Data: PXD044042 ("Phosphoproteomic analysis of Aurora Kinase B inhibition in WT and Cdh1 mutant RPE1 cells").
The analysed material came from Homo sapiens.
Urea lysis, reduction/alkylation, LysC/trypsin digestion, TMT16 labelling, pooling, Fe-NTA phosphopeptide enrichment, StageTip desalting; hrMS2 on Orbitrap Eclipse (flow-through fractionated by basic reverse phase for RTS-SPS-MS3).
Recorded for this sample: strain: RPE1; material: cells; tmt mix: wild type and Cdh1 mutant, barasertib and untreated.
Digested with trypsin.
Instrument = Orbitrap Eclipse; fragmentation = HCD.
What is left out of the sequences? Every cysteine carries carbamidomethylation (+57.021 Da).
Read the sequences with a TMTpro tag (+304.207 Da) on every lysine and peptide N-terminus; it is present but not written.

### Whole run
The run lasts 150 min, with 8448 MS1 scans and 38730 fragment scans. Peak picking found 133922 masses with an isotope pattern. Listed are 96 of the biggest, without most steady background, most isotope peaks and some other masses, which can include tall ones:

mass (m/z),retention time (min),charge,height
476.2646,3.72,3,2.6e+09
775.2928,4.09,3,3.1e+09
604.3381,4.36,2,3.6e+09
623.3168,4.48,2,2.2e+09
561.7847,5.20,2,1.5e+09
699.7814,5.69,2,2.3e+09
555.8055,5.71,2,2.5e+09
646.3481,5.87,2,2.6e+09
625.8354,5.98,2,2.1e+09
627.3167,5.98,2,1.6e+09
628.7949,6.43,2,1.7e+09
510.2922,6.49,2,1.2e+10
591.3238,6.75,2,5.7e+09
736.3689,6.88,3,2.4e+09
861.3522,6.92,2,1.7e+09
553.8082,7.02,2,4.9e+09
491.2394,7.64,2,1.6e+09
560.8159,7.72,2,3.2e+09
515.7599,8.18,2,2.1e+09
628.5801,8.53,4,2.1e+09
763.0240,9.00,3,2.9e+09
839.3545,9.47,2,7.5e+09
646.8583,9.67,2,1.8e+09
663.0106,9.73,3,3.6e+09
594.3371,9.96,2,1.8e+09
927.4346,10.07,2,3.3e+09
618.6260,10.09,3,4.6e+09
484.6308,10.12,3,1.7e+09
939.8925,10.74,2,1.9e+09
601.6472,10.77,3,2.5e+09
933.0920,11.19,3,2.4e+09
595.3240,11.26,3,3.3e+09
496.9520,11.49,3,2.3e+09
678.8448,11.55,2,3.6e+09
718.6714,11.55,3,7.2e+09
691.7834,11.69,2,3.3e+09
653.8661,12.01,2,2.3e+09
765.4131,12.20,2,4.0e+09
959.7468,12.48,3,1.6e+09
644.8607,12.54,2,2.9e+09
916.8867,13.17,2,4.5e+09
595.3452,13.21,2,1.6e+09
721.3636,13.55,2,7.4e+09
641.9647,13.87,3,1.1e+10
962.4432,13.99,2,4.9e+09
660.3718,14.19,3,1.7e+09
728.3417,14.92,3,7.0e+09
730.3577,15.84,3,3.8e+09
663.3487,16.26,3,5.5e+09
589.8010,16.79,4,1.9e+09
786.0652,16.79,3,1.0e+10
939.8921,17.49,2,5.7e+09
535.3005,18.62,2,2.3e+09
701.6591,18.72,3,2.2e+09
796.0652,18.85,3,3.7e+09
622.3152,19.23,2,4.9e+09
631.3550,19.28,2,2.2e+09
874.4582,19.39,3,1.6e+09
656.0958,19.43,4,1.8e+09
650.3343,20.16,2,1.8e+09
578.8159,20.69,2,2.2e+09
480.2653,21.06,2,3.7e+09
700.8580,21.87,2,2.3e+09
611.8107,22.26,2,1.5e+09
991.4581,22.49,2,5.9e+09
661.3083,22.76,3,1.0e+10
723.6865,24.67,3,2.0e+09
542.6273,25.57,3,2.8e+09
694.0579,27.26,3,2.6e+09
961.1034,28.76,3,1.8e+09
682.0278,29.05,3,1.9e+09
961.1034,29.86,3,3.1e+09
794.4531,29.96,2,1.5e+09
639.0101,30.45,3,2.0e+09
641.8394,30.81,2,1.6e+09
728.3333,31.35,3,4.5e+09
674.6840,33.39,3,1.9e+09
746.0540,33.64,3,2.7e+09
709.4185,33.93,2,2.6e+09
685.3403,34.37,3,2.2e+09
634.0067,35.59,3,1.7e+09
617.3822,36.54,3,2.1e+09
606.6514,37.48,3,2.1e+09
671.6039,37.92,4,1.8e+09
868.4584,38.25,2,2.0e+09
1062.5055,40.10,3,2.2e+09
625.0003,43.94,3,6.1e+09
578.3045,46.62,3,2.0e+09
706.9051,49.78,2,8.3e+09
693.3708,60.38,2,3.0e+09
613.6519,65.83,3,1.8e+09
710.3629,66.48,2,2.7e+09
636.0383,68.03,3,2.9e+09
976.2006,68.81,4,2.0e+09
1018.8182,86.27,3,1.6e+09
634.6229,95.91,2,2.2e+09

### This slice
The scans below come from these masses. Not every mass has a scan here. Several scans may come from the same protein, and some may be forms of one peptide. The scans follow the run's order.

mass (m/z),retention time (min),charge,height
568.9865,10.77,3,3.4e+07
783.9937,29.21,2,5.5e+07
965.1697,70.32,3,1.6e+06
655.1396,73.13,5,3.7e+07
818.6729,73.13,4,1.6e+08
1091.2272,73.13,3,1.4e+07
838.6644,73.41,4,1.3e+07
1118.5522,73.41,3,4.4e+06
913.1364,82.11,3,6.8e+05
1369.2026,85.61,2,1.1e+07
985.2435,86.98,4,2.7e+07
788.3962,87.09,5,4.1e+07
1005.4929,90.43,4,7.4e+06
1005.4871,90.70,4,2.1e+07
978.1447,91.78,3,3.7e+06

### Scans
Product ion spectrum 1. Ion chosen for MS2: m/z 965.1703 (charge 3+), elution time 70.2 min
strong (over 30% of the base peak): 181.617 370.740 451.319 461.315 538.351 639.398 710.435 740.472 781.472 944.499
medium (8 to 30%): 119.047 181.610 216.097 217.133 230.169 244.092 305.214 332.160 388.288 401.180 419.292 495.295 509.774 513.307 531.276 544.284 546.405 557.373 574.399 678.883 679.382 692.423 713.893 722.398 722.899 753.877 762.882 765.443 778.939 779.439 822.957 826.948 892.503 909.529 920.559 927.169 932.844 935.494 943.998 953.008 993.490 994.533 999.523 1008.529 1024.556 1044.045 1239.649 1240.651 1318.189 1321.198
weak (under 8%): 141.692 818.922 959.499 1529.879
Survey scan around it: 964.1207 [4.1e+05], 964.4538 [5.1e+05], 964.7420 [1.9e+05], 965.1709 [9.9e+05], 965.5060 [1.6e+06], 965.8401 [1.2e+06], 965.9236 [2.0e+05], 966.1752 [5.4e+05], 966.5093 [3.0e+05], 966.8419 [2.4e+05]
Ion assignments:
- 451.319: y1
- 538.351: y2
- 639.398: y3
- 710.435: y4
- 781.472: y5
- 909.529: y6
- 1024.556: y7
- 1239.649: y9
- 461.315: b1
- 574.399: b2
- 935.494: b5
- 692.423: y4-H2O
- 892.503: y6-NH3
- 557.373: b2-NH3
- 740.472: b4-H3PO4
- 370.740: b4-H3PO4 2+
- 509.774: b6-H2O 2+
- 513.307: b7-H3PO4 2+
- 678.883: b10-H3PO4 2+
- 722.398: b11-H3PO4 2+
- 778.939: b12-H3PO4 2+
- 818.922: b12-H2O 2+
- 943.998: b15-H3PO4 2+
- 546.405: a2
- 959.499: p-NH3 3+
- 216.097: int(SQ)
- 244.092: int(QD)
- 332.160: int(SPF)
- 305.214: whole tag
- 679.382: b10-H3PO4 2+ 13C
- 722.899: b11-H3PO4 2+ 13C
- 779.439: b12-H3PO4 2+ 13C
- 944.499: b15-H3PO4 2+ 13C
- 1240.651: y9 13C
Leading candidate: RLPS(+79.97)PTSPFSSLSQDQAATSK (95%)
Source protein: LIM domain only protein 7 (LMO7, Q8WWI1)

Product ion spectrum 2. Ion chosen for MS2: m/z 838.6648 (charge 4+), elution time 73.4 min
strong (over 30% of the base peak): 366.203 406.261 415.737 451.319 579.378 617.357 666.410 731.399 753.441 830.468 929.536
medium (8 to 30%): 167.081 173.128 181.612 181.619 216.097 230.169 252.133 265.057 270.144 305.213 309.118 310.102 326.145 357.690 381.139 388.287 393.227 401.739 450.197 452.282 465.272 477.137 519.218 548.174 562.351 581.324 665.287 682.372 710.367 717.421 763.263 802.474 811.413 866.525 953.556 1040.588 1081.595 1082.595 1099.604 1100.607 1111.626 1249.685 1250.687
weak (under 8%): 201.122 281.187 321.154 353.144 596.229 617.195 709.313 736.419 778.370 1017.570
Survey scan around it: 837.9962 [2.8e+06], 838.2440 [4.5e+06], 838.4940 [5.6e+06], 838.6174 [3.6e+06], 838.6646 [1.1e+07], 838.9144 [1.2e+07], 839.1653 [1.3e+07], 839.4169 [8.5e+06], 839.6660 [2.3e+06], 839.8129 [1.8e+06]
Ion assignments:
- 451.319: y1
- 579.378: y2
- 666.410: y3
- 753.441: y4
- 866.525: y5
- 953.556: y6
- 1040.588: y7
- 1111.626: y8
- 406.261: b1
- 617.357: b3
- 731.399: b4
- 830.468: b5
- 929.536: b6
- 562.351: y2-NH3
- 736.419: y4-NH3
- 1099.604: b8-H3PO4
- 802.474: a5
- 173.128: int(SL-CO)
- 201.122: int(SL)
- 216.097: int(SQ)
- 265.057: int(PS(+79.97))
- 326.145: int(PNN)
- 477.137: int(PS(+79.97)PD)
- 548.174: int(PS(+79.97)PDA)
- 305.213: whole tag
- 1100.607: b8-H3PO4 13C
Leading candidate: TPNNVVST(+79.97)PAPS(+79.97)PDASQLASSLSSQK (60%); TPNNVVS(+79.97)TPAPS(+79.97)PDASQLASSLSSQK (15%); TPNNVVST(+79.97)PAPSPDAS(+79.97)QLASSLSSQK (10%)
Source protein: LIM domain only protein 7 (LMO7, Q8WWI1)

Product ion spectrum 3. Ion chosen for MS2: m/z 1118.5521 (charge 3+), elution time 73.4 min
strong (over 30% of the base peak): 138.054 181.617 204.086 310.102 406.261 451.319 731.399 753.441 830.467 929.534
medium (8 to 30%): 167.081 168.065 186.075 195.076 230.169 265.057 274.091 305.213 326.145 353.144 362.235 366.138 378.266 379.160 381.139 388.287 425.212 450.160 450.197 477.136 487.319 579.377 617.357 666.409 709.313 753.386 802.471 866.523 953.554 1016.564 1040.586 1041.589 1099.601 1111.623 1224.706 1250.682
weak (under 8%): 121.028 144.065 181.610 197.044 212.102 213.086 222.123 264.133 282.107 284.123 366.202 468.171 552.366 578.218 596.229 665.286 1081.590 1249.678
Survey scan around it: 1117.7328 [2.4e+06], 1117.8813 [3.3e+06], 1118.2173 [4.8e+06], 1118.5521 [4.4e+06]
Ion assignments:
- 451.319: y1
- 579.377: y2
- 666.409: y3
- 753.441: y4
- 866.523: y5
- 953.554: y6
- 1040.586: y7
- 1111.623: y8
- 1224.706: y9
- 406.261: b1
- 617.357: b3
- 731.399: b4
- 830.467: b5
- 929.534: b6
- 1016.564: b7
- 1099.601: b8-H3PO4
- 378.266: a1
- 802.471: a5
- 284.123: int(PDA)
- 326.145: int(PNN)
- 425.212: int(PNNV)
- 477.136: int(PS(+79.97)PD)
- 305.213: whole tag
- 1041.589: y7 13C
Leading candidate: TPNNVVST(+79.97)PAPS(+79.97)PDASQLASSLSSQK at M+2 (80%); TPNNVVST(+79.97)PAPSPDAS(+79.97)QLASSLSSQK at M+2 (15%)
Source protein: LIM domain only protein 7 (LMO7, Q8WWI1)

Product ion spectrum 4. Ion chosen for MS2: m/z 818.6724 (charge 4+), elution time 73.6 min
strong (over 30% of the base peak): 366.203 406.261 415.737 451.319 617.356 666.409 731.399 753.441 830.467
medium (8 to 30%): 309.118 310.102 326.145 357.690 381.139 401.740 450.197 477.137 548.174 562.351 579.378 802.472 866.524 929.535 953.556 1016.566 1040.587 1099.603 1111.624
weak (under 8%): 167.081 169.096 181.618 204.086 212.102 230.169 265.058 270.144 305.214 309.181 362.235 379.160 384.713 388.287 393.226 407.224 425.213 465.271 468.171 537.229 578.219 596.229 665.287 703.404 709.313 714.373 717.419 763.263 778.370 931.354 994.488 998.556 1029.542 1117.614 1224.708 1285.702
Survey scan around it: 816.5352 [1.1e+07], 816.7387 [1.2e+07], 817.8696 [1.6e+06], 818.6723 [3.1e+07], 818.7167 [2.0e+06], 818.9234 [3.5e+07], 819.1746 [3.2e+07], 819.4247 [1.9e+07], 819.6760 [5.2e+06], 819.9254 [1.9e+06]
Ion assignments:
- 451.319: y1
- 579.378: y2
- 666.409: y3
- 753.441: y4
- 866.524: y5
- 953.556: y6
- 1040.587: y7
- 1111.624: y8
- 1224.708: y9
- 406.261: b1
- 617.356: b3
- 731.399: b4
- 830.467: b5
- 929.535: b6
- 1016.566: b7
- 1117.614: b8
- 1285.702: b10
- 562.351: y2-NH3
- 714.373: b4-NH3
- 998.556: b7-H2O
- 1099.603: b8-H2O
- 703.404: a4
- 802.472: a5
- 169.096: int(PA)
- 212.102: int(PN)
- 265.058: int(PS(+79.97))
- 270.144: int(TPA)
- 326.145: int(PNN)
- 425.213: int(PNNV)
- 477.137: int(PS(+79.97)PD)
- 548.174: int(PS(+79.97)PDA)
- 305.214: whole tag
Leading candidate: TPNNVVSTPAPS(+79.97)PDASQLASSLSSQK (85%); TPNNVVSTPAPSPDAS(+79.97)QLASSLSSQK (15%)
Source protein: LIM domain only protein 7 (LMO7, Q8WWI1)

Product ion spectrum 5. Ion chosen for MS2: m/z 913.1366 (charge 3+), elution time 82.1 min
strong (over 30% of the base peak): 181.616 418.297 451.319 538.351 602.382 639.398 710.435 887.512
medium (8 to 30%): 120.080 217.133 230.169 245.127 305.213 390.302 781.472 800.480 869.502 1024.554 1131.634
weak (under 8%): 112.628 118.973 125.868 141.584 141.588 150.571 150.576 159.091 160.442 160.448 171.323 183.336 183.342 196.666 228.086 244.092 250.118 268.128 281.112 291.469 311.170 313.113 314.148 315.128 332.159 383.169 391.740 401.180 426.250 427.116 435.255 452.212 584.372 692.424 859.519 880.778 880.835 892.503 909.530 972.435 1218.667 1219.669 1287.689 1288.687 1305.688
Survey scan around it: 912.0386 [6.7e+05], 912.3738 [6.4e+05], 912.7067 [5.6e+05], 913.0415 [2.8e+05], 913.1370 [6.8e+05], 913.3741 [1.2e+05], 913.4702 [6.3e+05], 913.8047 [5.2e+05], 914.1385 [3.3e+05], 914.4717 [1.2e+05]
Compared with scan 1, this peptide measures about 156.10 Da lighter. Shared peaks include scan 1's y1, y2, y3, y4, y5, y6 and y7. Shifted by that mass: that scan's b2 to 418.297 (b1 here).
Ion assignments:
- 451.319: y1
- 538.351: y2
- 639.398: y3
- 710.435: y4
- 781.472: y5
- 909.530: y6
- 1024.554: y7
- 418.297: b1
- 602.382: b3
- 800.480: b5
- 887.512: b6
- 1131.634: b8
- 1218.667: b9
- 1305.688: b10
- 692.424: y4-H2O
- 892.503: y6-NH3
- 584.372: b3-H2O
- 869.502: b6-H2O
- 1287.689: b10-H2O
- 390.302: a1
- 859.519: a6
- 217.133: int(PF-CO)
- 244.092: int(QD)
- 245.127: int(PF)
- 314.148: int(SPF-H2O)
- 315.128: int(DQA)
- 332.159: int(SPF)
- 120.080: Imm-F
- 305.213: whole tag
- 1219.669: b9 13C
Leading candidate: LPSPTSPFSSLS(+79.97)QDQAATSK (90%); LPSPTSPFSS(+79.97)LSQDQAATSK (10%)
Source protein: LIM domain only protein 7 (LMO7, Q8WWI1)

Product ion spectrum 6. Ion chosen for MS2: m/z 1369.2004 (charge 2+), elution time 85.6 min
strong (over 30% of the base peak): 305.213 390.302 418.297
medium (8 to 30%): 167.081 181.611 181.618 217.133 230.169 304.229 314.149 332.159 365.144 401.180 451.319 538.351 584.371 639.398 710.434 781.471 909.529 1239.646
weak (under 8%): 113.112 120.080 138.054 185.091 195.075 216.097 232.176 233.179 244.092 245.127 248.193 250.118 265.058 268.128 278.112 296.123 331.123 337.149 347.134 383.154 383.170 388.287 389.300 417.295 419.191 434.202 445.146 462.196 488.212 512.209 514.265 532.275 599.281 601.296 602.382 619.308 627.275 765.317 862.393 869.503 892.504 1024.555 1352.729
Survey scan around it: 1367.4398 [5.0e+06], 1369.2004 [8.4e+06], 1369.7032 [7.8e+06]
Same neutral mass as scan 5, in a different charge state, but 4 min later. A modification may sit on another residue here, which would move the fragments between the two sites. Shared peaks include that scan's b3, y1, y2, y3, y4, y5, y6 and y7.
Ion assignments:
- 451.319: y1
- 538.351: y2
- 639.398: y3
- 710.434: y4
- 781.471: y5
- 909.529: y6
- 1024.555: y7
- 1239.646: y9
- 1352.729: y10
- 418.297: b1
- 602.382: b3
- 892.504: y6-NH3
- 584.371: b3-H2O
- 869.503: b6-H3PO4
- 390.302: a1
- 167.081: int(PS-H2O)
- 185.091: int(PS)
- 216.097: int(SQ)
- 217.133: int(PF-CO)
- 244.092: int(QD)
- 245.127: int(PF)
- 265.058: int(S(+79.97)P)
- 314.149: int(PFS-H2O)
- 331.123: int(SQD)
- 332.159: int(PFS)
- 419.191: int(PFSS)
- 532.275: int(PFSSL)
- 619.308: int(PFSSLS)
- 120.080: Imm-F
- 305.213: whole tag
Leading candidate: LPSPTS(+79.97)PFSSLSQDQAATSK (55%); LPSPT(+79.97)SPFSSLSQDQAATSK (15%); LPSPTSPFS(+79.97)SLSQDQAATSK (10%); LPSPTSPFSS(+79.97)LSQDQAATSK (10%)
Source protein: LIM domain only protein 7 (LMO7, Q8WWI1)

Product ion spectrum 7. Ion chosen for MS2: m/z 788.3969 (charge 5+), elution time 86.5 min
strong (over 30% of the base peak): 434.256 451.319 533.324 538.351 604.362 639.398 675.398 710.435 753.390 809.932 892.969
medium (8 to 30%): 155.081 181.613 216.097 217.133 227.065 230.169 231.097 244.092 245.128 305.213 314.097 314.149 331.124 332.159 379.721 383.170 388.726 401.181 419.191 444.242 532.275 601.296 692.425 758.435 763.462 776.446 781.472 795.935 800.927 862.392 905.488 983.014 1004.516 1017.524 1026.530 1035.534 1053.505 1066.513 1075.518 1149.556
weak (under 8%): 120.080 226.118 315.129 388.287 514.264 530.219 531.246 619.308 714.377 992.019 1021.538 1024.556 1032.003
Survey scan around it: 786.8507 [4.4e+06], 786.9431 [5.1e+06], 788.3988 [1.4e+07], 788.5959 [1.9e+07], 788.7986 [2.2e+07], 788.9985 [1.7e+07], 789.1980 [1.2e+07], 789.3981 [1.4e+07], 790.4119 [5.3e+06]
Relative to scan 1, this peptide measures about 1044.46 Da heavier. The peaks in common include scan 1's y1, y2, y3, y4, y5 and y7.
Ion assignments:
- 451.319: y1
- 538.351: y2
- 639.398: y3
- 710.435: y4
- 781.472: y5
- 1024.556: y7
- 434.256: b1
- 533.324: b2
- 604.362: b3
- 675.398: b4
- 776.446: b5
- 905.488: b6
- 1149.556: b8
- 753.390: b11 2+
- 809.932: b12 2+
- 692.425: y4-H2O
- 763.462: y5-H2O
- 758.435: b5-H2O
- 800.927: b12-H2O 2+
- 892.969: b14-H3PO4 2+
- 992.019: b16-H3PO4 2+
- 1032.003: b16-H2O 2+
- 1035.534: b17-H3PO4 2+
- 1075.518: b17-H2O 2+
- 216.097: int(SQ)
- 217.133: int(PF-CO)
- 231.097: int(TE)
- 244.092: int(QD)
- 245.128: int(PF)
- 314.149: int(SPF-H2O)
- 315.129: int(DQA)
- 331.124: int(SQD)
- 332.159: int(SPF)
- 419.191: int(SPFS)
- 532.275: int(PFSSL)
- 619.308: int(PFSSLS)
- 120.080: Imm-F
- 305.213: whole tag
Leading candidate: EVAATEEDVTRLPS(+79.97)PTSPFSSLSQDQAATSK (95%)
Source protein: LIM domain only protein 7 (LMO7, Q8WWI1)

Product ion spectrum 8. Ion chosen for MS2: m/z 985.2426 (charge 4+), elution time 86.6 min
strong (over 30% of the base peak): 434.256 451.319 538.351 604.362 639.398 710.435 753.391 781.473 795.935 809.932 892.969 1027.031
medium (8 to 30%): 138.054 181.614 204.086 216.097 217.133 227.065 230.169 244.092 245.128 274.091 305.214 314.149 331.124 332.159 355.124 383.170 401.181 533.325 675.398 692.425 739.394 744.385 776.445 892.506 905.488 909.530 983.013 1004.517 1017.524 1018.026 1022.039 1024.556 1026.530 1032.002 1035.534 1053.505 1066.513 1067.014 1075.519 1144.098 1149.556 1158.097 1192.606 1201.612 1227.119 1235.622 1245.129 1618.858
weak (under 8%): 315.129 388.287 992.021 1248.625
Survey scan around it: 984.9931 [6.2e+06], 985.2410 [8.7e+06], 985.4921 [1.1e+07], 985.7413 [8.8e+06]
The same neutral mass as scan 7, at another charge and at about the same time. Shared peaks include that scan's b11 2+, b12 2+, y1, y2, y3, y4, y5 and y7.
Ion assignments:
- 451.319: y1
- 538.351: y2
- 639.398: y3
- 710.435: y4
- 781.473: y5
- 909.530: y6
- 1024.556: y7
- 434.256: b1
- 533.325: b2
- 604.362: b3
- 675.398: b4
- 776.445: b5
- 905.488: b6
- 1149.556: b8
- 1248.625: b9
- 753.391: b11 2+
- 1618.858: b12
- 809.932: b12 2+
- 692.425: y4-H2O
- 892.506: y6-NH3
- 744.385: b11-H2O 2+
- 892.969: b14-H3PO4 2+
- 992.021: b16-H3PO4 2+
- 1032.002: b16-H2O 2+
- 1035.534: b17-H3PO4 2+
- 1075.519: b17-H2O 2+
- 216.097: int(SQ)
- 217.133: int(PF-CO)
- 244.092: int(QD)
- 245.128: int(PF)
- 314.149: int(SPF-H2O)
- 315.129: int(DQA)
- 331.124: int(SQD)
- 332.159: int(SPF)
- 305.214: whole tag
Leading candidate: EVAATEEDVTRLPS(+79.97)PTSPFSSLSQDQAATSK (95%)
Source protein: LIM domain only protein 7 (LMO7, Q8WWI1)

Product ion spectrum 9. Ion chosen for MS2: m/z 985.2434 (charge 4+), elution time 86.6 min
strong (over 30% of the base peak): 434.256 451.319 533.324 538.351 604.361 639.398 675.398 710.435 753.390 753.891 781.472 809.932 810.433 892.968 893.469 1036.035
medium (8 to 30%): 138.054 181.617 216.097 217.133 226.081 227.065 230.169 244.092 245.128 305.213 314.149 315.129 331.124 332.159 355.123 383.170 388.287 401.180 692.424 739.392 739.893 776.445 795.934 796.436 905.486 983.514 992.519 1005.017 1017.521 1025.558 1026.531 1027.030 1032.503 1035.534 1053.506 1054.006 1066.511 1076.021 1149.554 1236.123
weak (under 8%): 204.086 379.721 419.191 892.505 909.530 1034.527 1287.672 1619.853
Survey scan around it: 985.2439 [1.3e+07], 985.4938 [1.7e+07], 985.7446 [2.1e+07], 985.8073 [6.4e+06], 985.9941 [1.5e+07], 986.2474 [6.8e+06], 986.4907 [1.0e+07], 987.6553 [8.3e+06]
Same precursor as scan 8 and at about the same time. The peaks in common include that scan's b11 2+, b12 2+, y1, y2, y3, y4, y5 and y6.
Ion assignments:
- 451.319: y1
- 538.351: y2
- 639.398: y3
- 710.435: y4
- 781.472: y5
- 909.530: y6
- 434.256: b1
- 533.324: b2
- 604.361: b3
- 675.398: b4
- 776.445: b5
- 905.486: b6
- 1034.527: b7
- 1149.554: b8
- 753.390: b11 2+
- 809.932: b12 2+
- 692.424: y4-H2O
- 892.505: y6-NH3
- 892.968: b14-H3PO4 2+
- 1032.503: b16-NH3 2+
- 1035.534: b17-H3PO4 2+
- 216.097: int(SQ)
- 217.133: int(PF-CO)
- 244.092: int(QD)
- 245.128: int(PF)
- 314.149: int(SPF-H2O)
- 315.129: int(DQA)
- 331.124: int(SQD)
- 332.159: int(SPF)
- 419.191: int(SPFS)
- 305.213: whole tag
- 753.891: b11 2+ 13C
- 810.433: b12 2+ 13C
- 893.469: b14-H3PO4 2+ 13C
- 1036.035: b17-H3PO4 2+ 13C
Leading candidate: EVAATEEDVTRLPS(+79.97)PTSPFSSLSQDQAATSK (90%); EVAATEEDVTRLPSPTS(+79.97)PFSSLSQDQAATSK (10%)
Source protein: LIM domain only protein 7 (LMO7, Q8WWI1)

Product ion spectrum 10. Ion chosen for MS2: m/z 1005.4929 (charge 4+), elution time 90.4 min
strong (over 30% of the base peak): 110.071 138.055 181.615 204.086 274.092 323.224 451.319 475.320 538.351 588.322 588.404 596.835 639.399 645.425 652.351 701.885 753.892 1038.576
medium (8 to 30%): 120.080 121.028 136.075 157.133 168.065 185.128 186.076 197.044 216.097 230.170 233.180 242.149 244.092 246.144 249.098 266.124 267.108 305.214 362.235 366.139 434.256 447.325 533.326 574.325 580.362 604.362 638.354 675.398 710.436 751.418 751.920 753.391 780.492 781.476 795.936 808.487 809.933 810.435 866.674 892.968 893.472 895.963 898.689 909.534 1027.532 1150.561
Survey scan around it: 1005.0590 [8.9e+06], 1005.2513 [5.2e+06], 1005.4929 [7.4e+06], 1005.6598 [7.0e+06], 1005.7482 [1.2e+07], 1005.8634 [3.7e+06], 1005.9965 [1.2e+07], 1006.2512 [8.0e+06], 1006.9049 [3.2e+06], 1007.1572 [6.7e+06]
Ion assignments:
- 451.319: y1
- 538.351: y2
- 639.399: y3
- 710.436: y4
- 781.476: y5
- 909.534: y6
- 434.256: b1
- 533.326: b2
- 604.362: b3
- 675.398: b4
- 753.391: b11 2+
- 809.933: b12 2+
- 892.968: b14-H3PO4 2+
- 120.080: Imm-F
- 305.214: whole tag
- 753.892: b11 2+ 13C
- 810.435: b12 2+ 13C
- 893.472: b14-H3PO4 2+ 13C
Leading candidate: EVAATEEDVTRLPS(+79.97)PTS(+79.97)PFSSLSQDQAATSK at M+1 (40%); EVAATEEDVTRLPS(+79.97)PTSPFS(+79.97)SLSQDQAATSK at M+1 (10%); EVAATEEDVTRLPS(+79.97)PTSPFSS(+79.97)LSQDQAATSK at M+1 (10%); EVAATEEDVTRLPS(+79.97)PTSPFSSLS(+79.97)QDQAATSK at M+1 (5%)
Source protein: LIM domain only protein 7 (LMO7, Q8WWI1), if the peptide is right

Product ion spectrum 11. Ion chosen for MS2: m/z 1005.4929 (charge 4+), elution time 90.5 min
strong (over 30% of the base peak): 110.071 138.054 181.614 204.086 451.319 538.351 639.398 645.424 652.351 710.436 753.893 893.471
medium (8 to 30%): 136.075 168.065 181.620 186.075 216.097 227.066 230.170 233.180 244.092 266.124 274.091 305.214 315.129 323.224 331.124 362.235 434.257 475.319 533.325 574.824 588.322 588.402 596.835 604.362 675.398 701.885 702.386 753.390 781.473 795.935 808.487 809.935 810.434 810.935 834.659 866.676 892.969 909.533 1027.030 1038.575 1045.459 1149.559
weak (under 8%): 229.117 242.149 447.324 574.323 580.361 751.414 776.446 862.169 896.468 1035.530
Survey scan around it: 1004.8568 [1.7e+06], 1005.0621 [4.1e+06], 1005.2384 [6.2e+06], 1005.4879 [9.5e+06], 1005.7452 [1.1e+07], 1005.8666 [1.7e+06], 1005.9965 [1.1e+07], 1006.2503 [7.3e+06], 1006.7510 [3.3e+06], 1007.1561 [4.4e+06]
Ion assignments:
- 451.319: y1
- 538.351: y2
- 639.398: y3
- 710.436: y4
- 781.473: y5
- 909.533: y6
- 434.257: b1
- 533.325: b2
- 604.362: b3
- 675.398: b4
- 776.446: b5
- 1149.559: b8
- 753.390: b11 2+
- 809.935: b12 2+
- 892.969: b14-H3PO4 2+
- 242.149: int(VAA)
- 315.129: int(DQA)
- 331.124: int(SQD)
- 305.214: whole tag
- 753.893: b11 2+ 13C
- 810.434: b12 2+ 13C
- 810.935: b12 2+ 13C2
- 893.471: b14-H3PO4 2+ 13C
Leading candidate: EVAATEEDVTRLPS(+79.97)PTS(+79.97)PFSSLSQDQAATSK at M+1 (25%); EVAATEEDVTRLPS(+79.97)PTSPFS(+79.97)SLSQDQAATSK at M+1 (20%); EVAATEEDVTRLPS(+79.97)PTSPFSS(+79.97)LSQDQAATSK at M+1 (20%); EVAATEEDVTRLPS(+79.97)PTSPFSSLS(+79.97)QDQAATSK at M+1 (15%)
Source protein: LIM domain only protein 7 (LMO7, Q8WWI1), if the peptide is right

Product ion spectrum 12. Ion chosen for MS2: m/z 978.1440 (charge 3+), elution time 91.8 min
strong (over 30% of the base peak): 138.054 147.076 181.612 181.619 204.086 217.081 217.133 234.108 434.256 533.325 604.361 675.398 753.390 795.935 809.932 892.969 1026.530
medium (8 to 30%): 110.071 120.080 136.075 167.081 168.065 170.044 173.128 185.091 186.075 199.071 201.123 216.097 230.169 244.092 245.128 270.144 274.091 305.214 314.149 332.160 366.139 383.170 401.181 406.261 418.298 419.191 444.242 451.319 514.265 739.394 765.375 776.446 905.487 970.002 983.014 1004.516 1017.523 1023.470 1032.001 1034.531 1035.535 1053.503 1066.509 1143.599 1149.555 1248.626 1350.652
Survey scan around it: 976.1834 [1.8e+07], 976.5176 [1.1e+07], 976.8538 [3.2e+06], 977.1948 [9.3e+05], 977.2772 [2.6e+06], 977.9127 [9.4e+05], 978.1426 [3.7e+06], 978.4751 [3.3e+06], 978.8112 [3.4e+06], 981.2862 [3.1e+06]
Against scan 8, the neutral mass is about 1005.53 Da lighter. The peaks in common include scan 8's b3, b4, b5, b6, b8, b9, b11 2+ and b12 2+.
Ion assignments:
- 147.076: y1
- 234.108: y2
- 765.375: y7
- 434.256: b1
- 533.325: b2
- 604.361: b3
- 675.398: b4
- 776.446: b5
- 905.487: b6
- 1034.531: b7
- 1149.555: b8
- 1248.626: b9
- 753.390: b11 2+
- 809.932: b12 2+
- 216.097: y2-H2O
- 217.081: y2-NH3
- 892.969: b14-H3PO4 2+
- 1032.001: b16-H2O 2+
- 1035.535: b17-H3PO4 2+
- 406.261: a1
- 167.081: int(SP-H2O)
- 173.128: int(VT-CO)
- 185.091: int(SP)
- 201.123: int(VT)
- 217.133: int(PF-CO)
- 245.128: int(PF)
- 314.149: int(SPF-H2O)
- 332.160: int(SPF)
- 419.191: int(SPFS)
- 120.080: Imm-F
- 305.214: whole tag
Leading candidate: EVAATEEDVTRLPS(+79.97)PTSPFSSLSQ (95%)
Source protein: LIM domain only protein 7 (LMO7, Q8WWI1)

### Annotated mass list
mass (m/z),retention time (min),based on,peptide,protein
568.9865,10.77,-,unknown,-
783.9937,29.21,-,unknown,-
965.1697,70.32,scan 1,RLPS(+79.97)PTSPFSSLSQDQAATSK,LMO7
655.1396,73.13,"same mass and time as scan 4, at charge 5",TPNNVVSTPAPS(+79.97)PDASQLASSLSSQK (site uncertain),LMO7
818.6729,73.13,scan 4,TPNNVVSTPAPS(+79.97)PDASQLASSLSSQK (site uncertain),LMO7
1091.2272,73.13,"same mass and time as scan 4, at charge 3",TPNNVVSTPAPS(+79.97)PDASQLASSLSSQK (site uncertain),LMO7
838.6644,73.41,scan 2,TPNNVVST(+79.97)PAPS(+79.97)PDASQLASSLSSQK (site uncertain),LMO7
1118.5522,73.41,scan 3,TPNNVVST(+79.97)PAPS(+79.97)PDASQLASSLSSQK at M+2 (site uncertain),LMO7
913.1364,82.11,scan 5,LPSPTSPFSSLS(+79.97)QDQAATSK (site uncertain),LMO7
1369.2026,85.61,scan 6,LPSPTS(+79.97)PFSSLSQDQAATSK (site uncertain),LMO7
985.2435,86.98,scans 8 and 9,EVAATEEDVTRLPS(+79.97)PTSPFSSLSQDQAATSK,LMO7
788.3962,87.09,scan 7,EVAATEEDVTRLPS(+79.97)PTSPFSSLSQDQAATSK,LMO7
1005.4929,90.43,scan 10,EVAATEEDVTRLPS(+79.97)PTS(+79.97)PFSSLSQDQAATSK at M+1 (only a guess),"LMO7, if the peptide is right"
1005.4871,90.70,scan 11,EVAATEEDVTRLPS(+79.97)PTS(+79.97)PFSSLSQDQAATSK at M+1 (only a guess),"LMO7, if the peptide is right"
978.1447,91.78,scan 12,EVAATEEDVTRLPS(+79.97)PTSPFSSLSQ,LMO7

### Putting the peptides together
- Scans 1, 2, 3, 4, 5, 6, 7, 8, 9 and 12: 5 peptides of LIM domain only protein 7 (LMO7, Q8WWI1). These scans cover residues 949-1005 of its 1683 residues. Scans 10 and 11 may belong here too.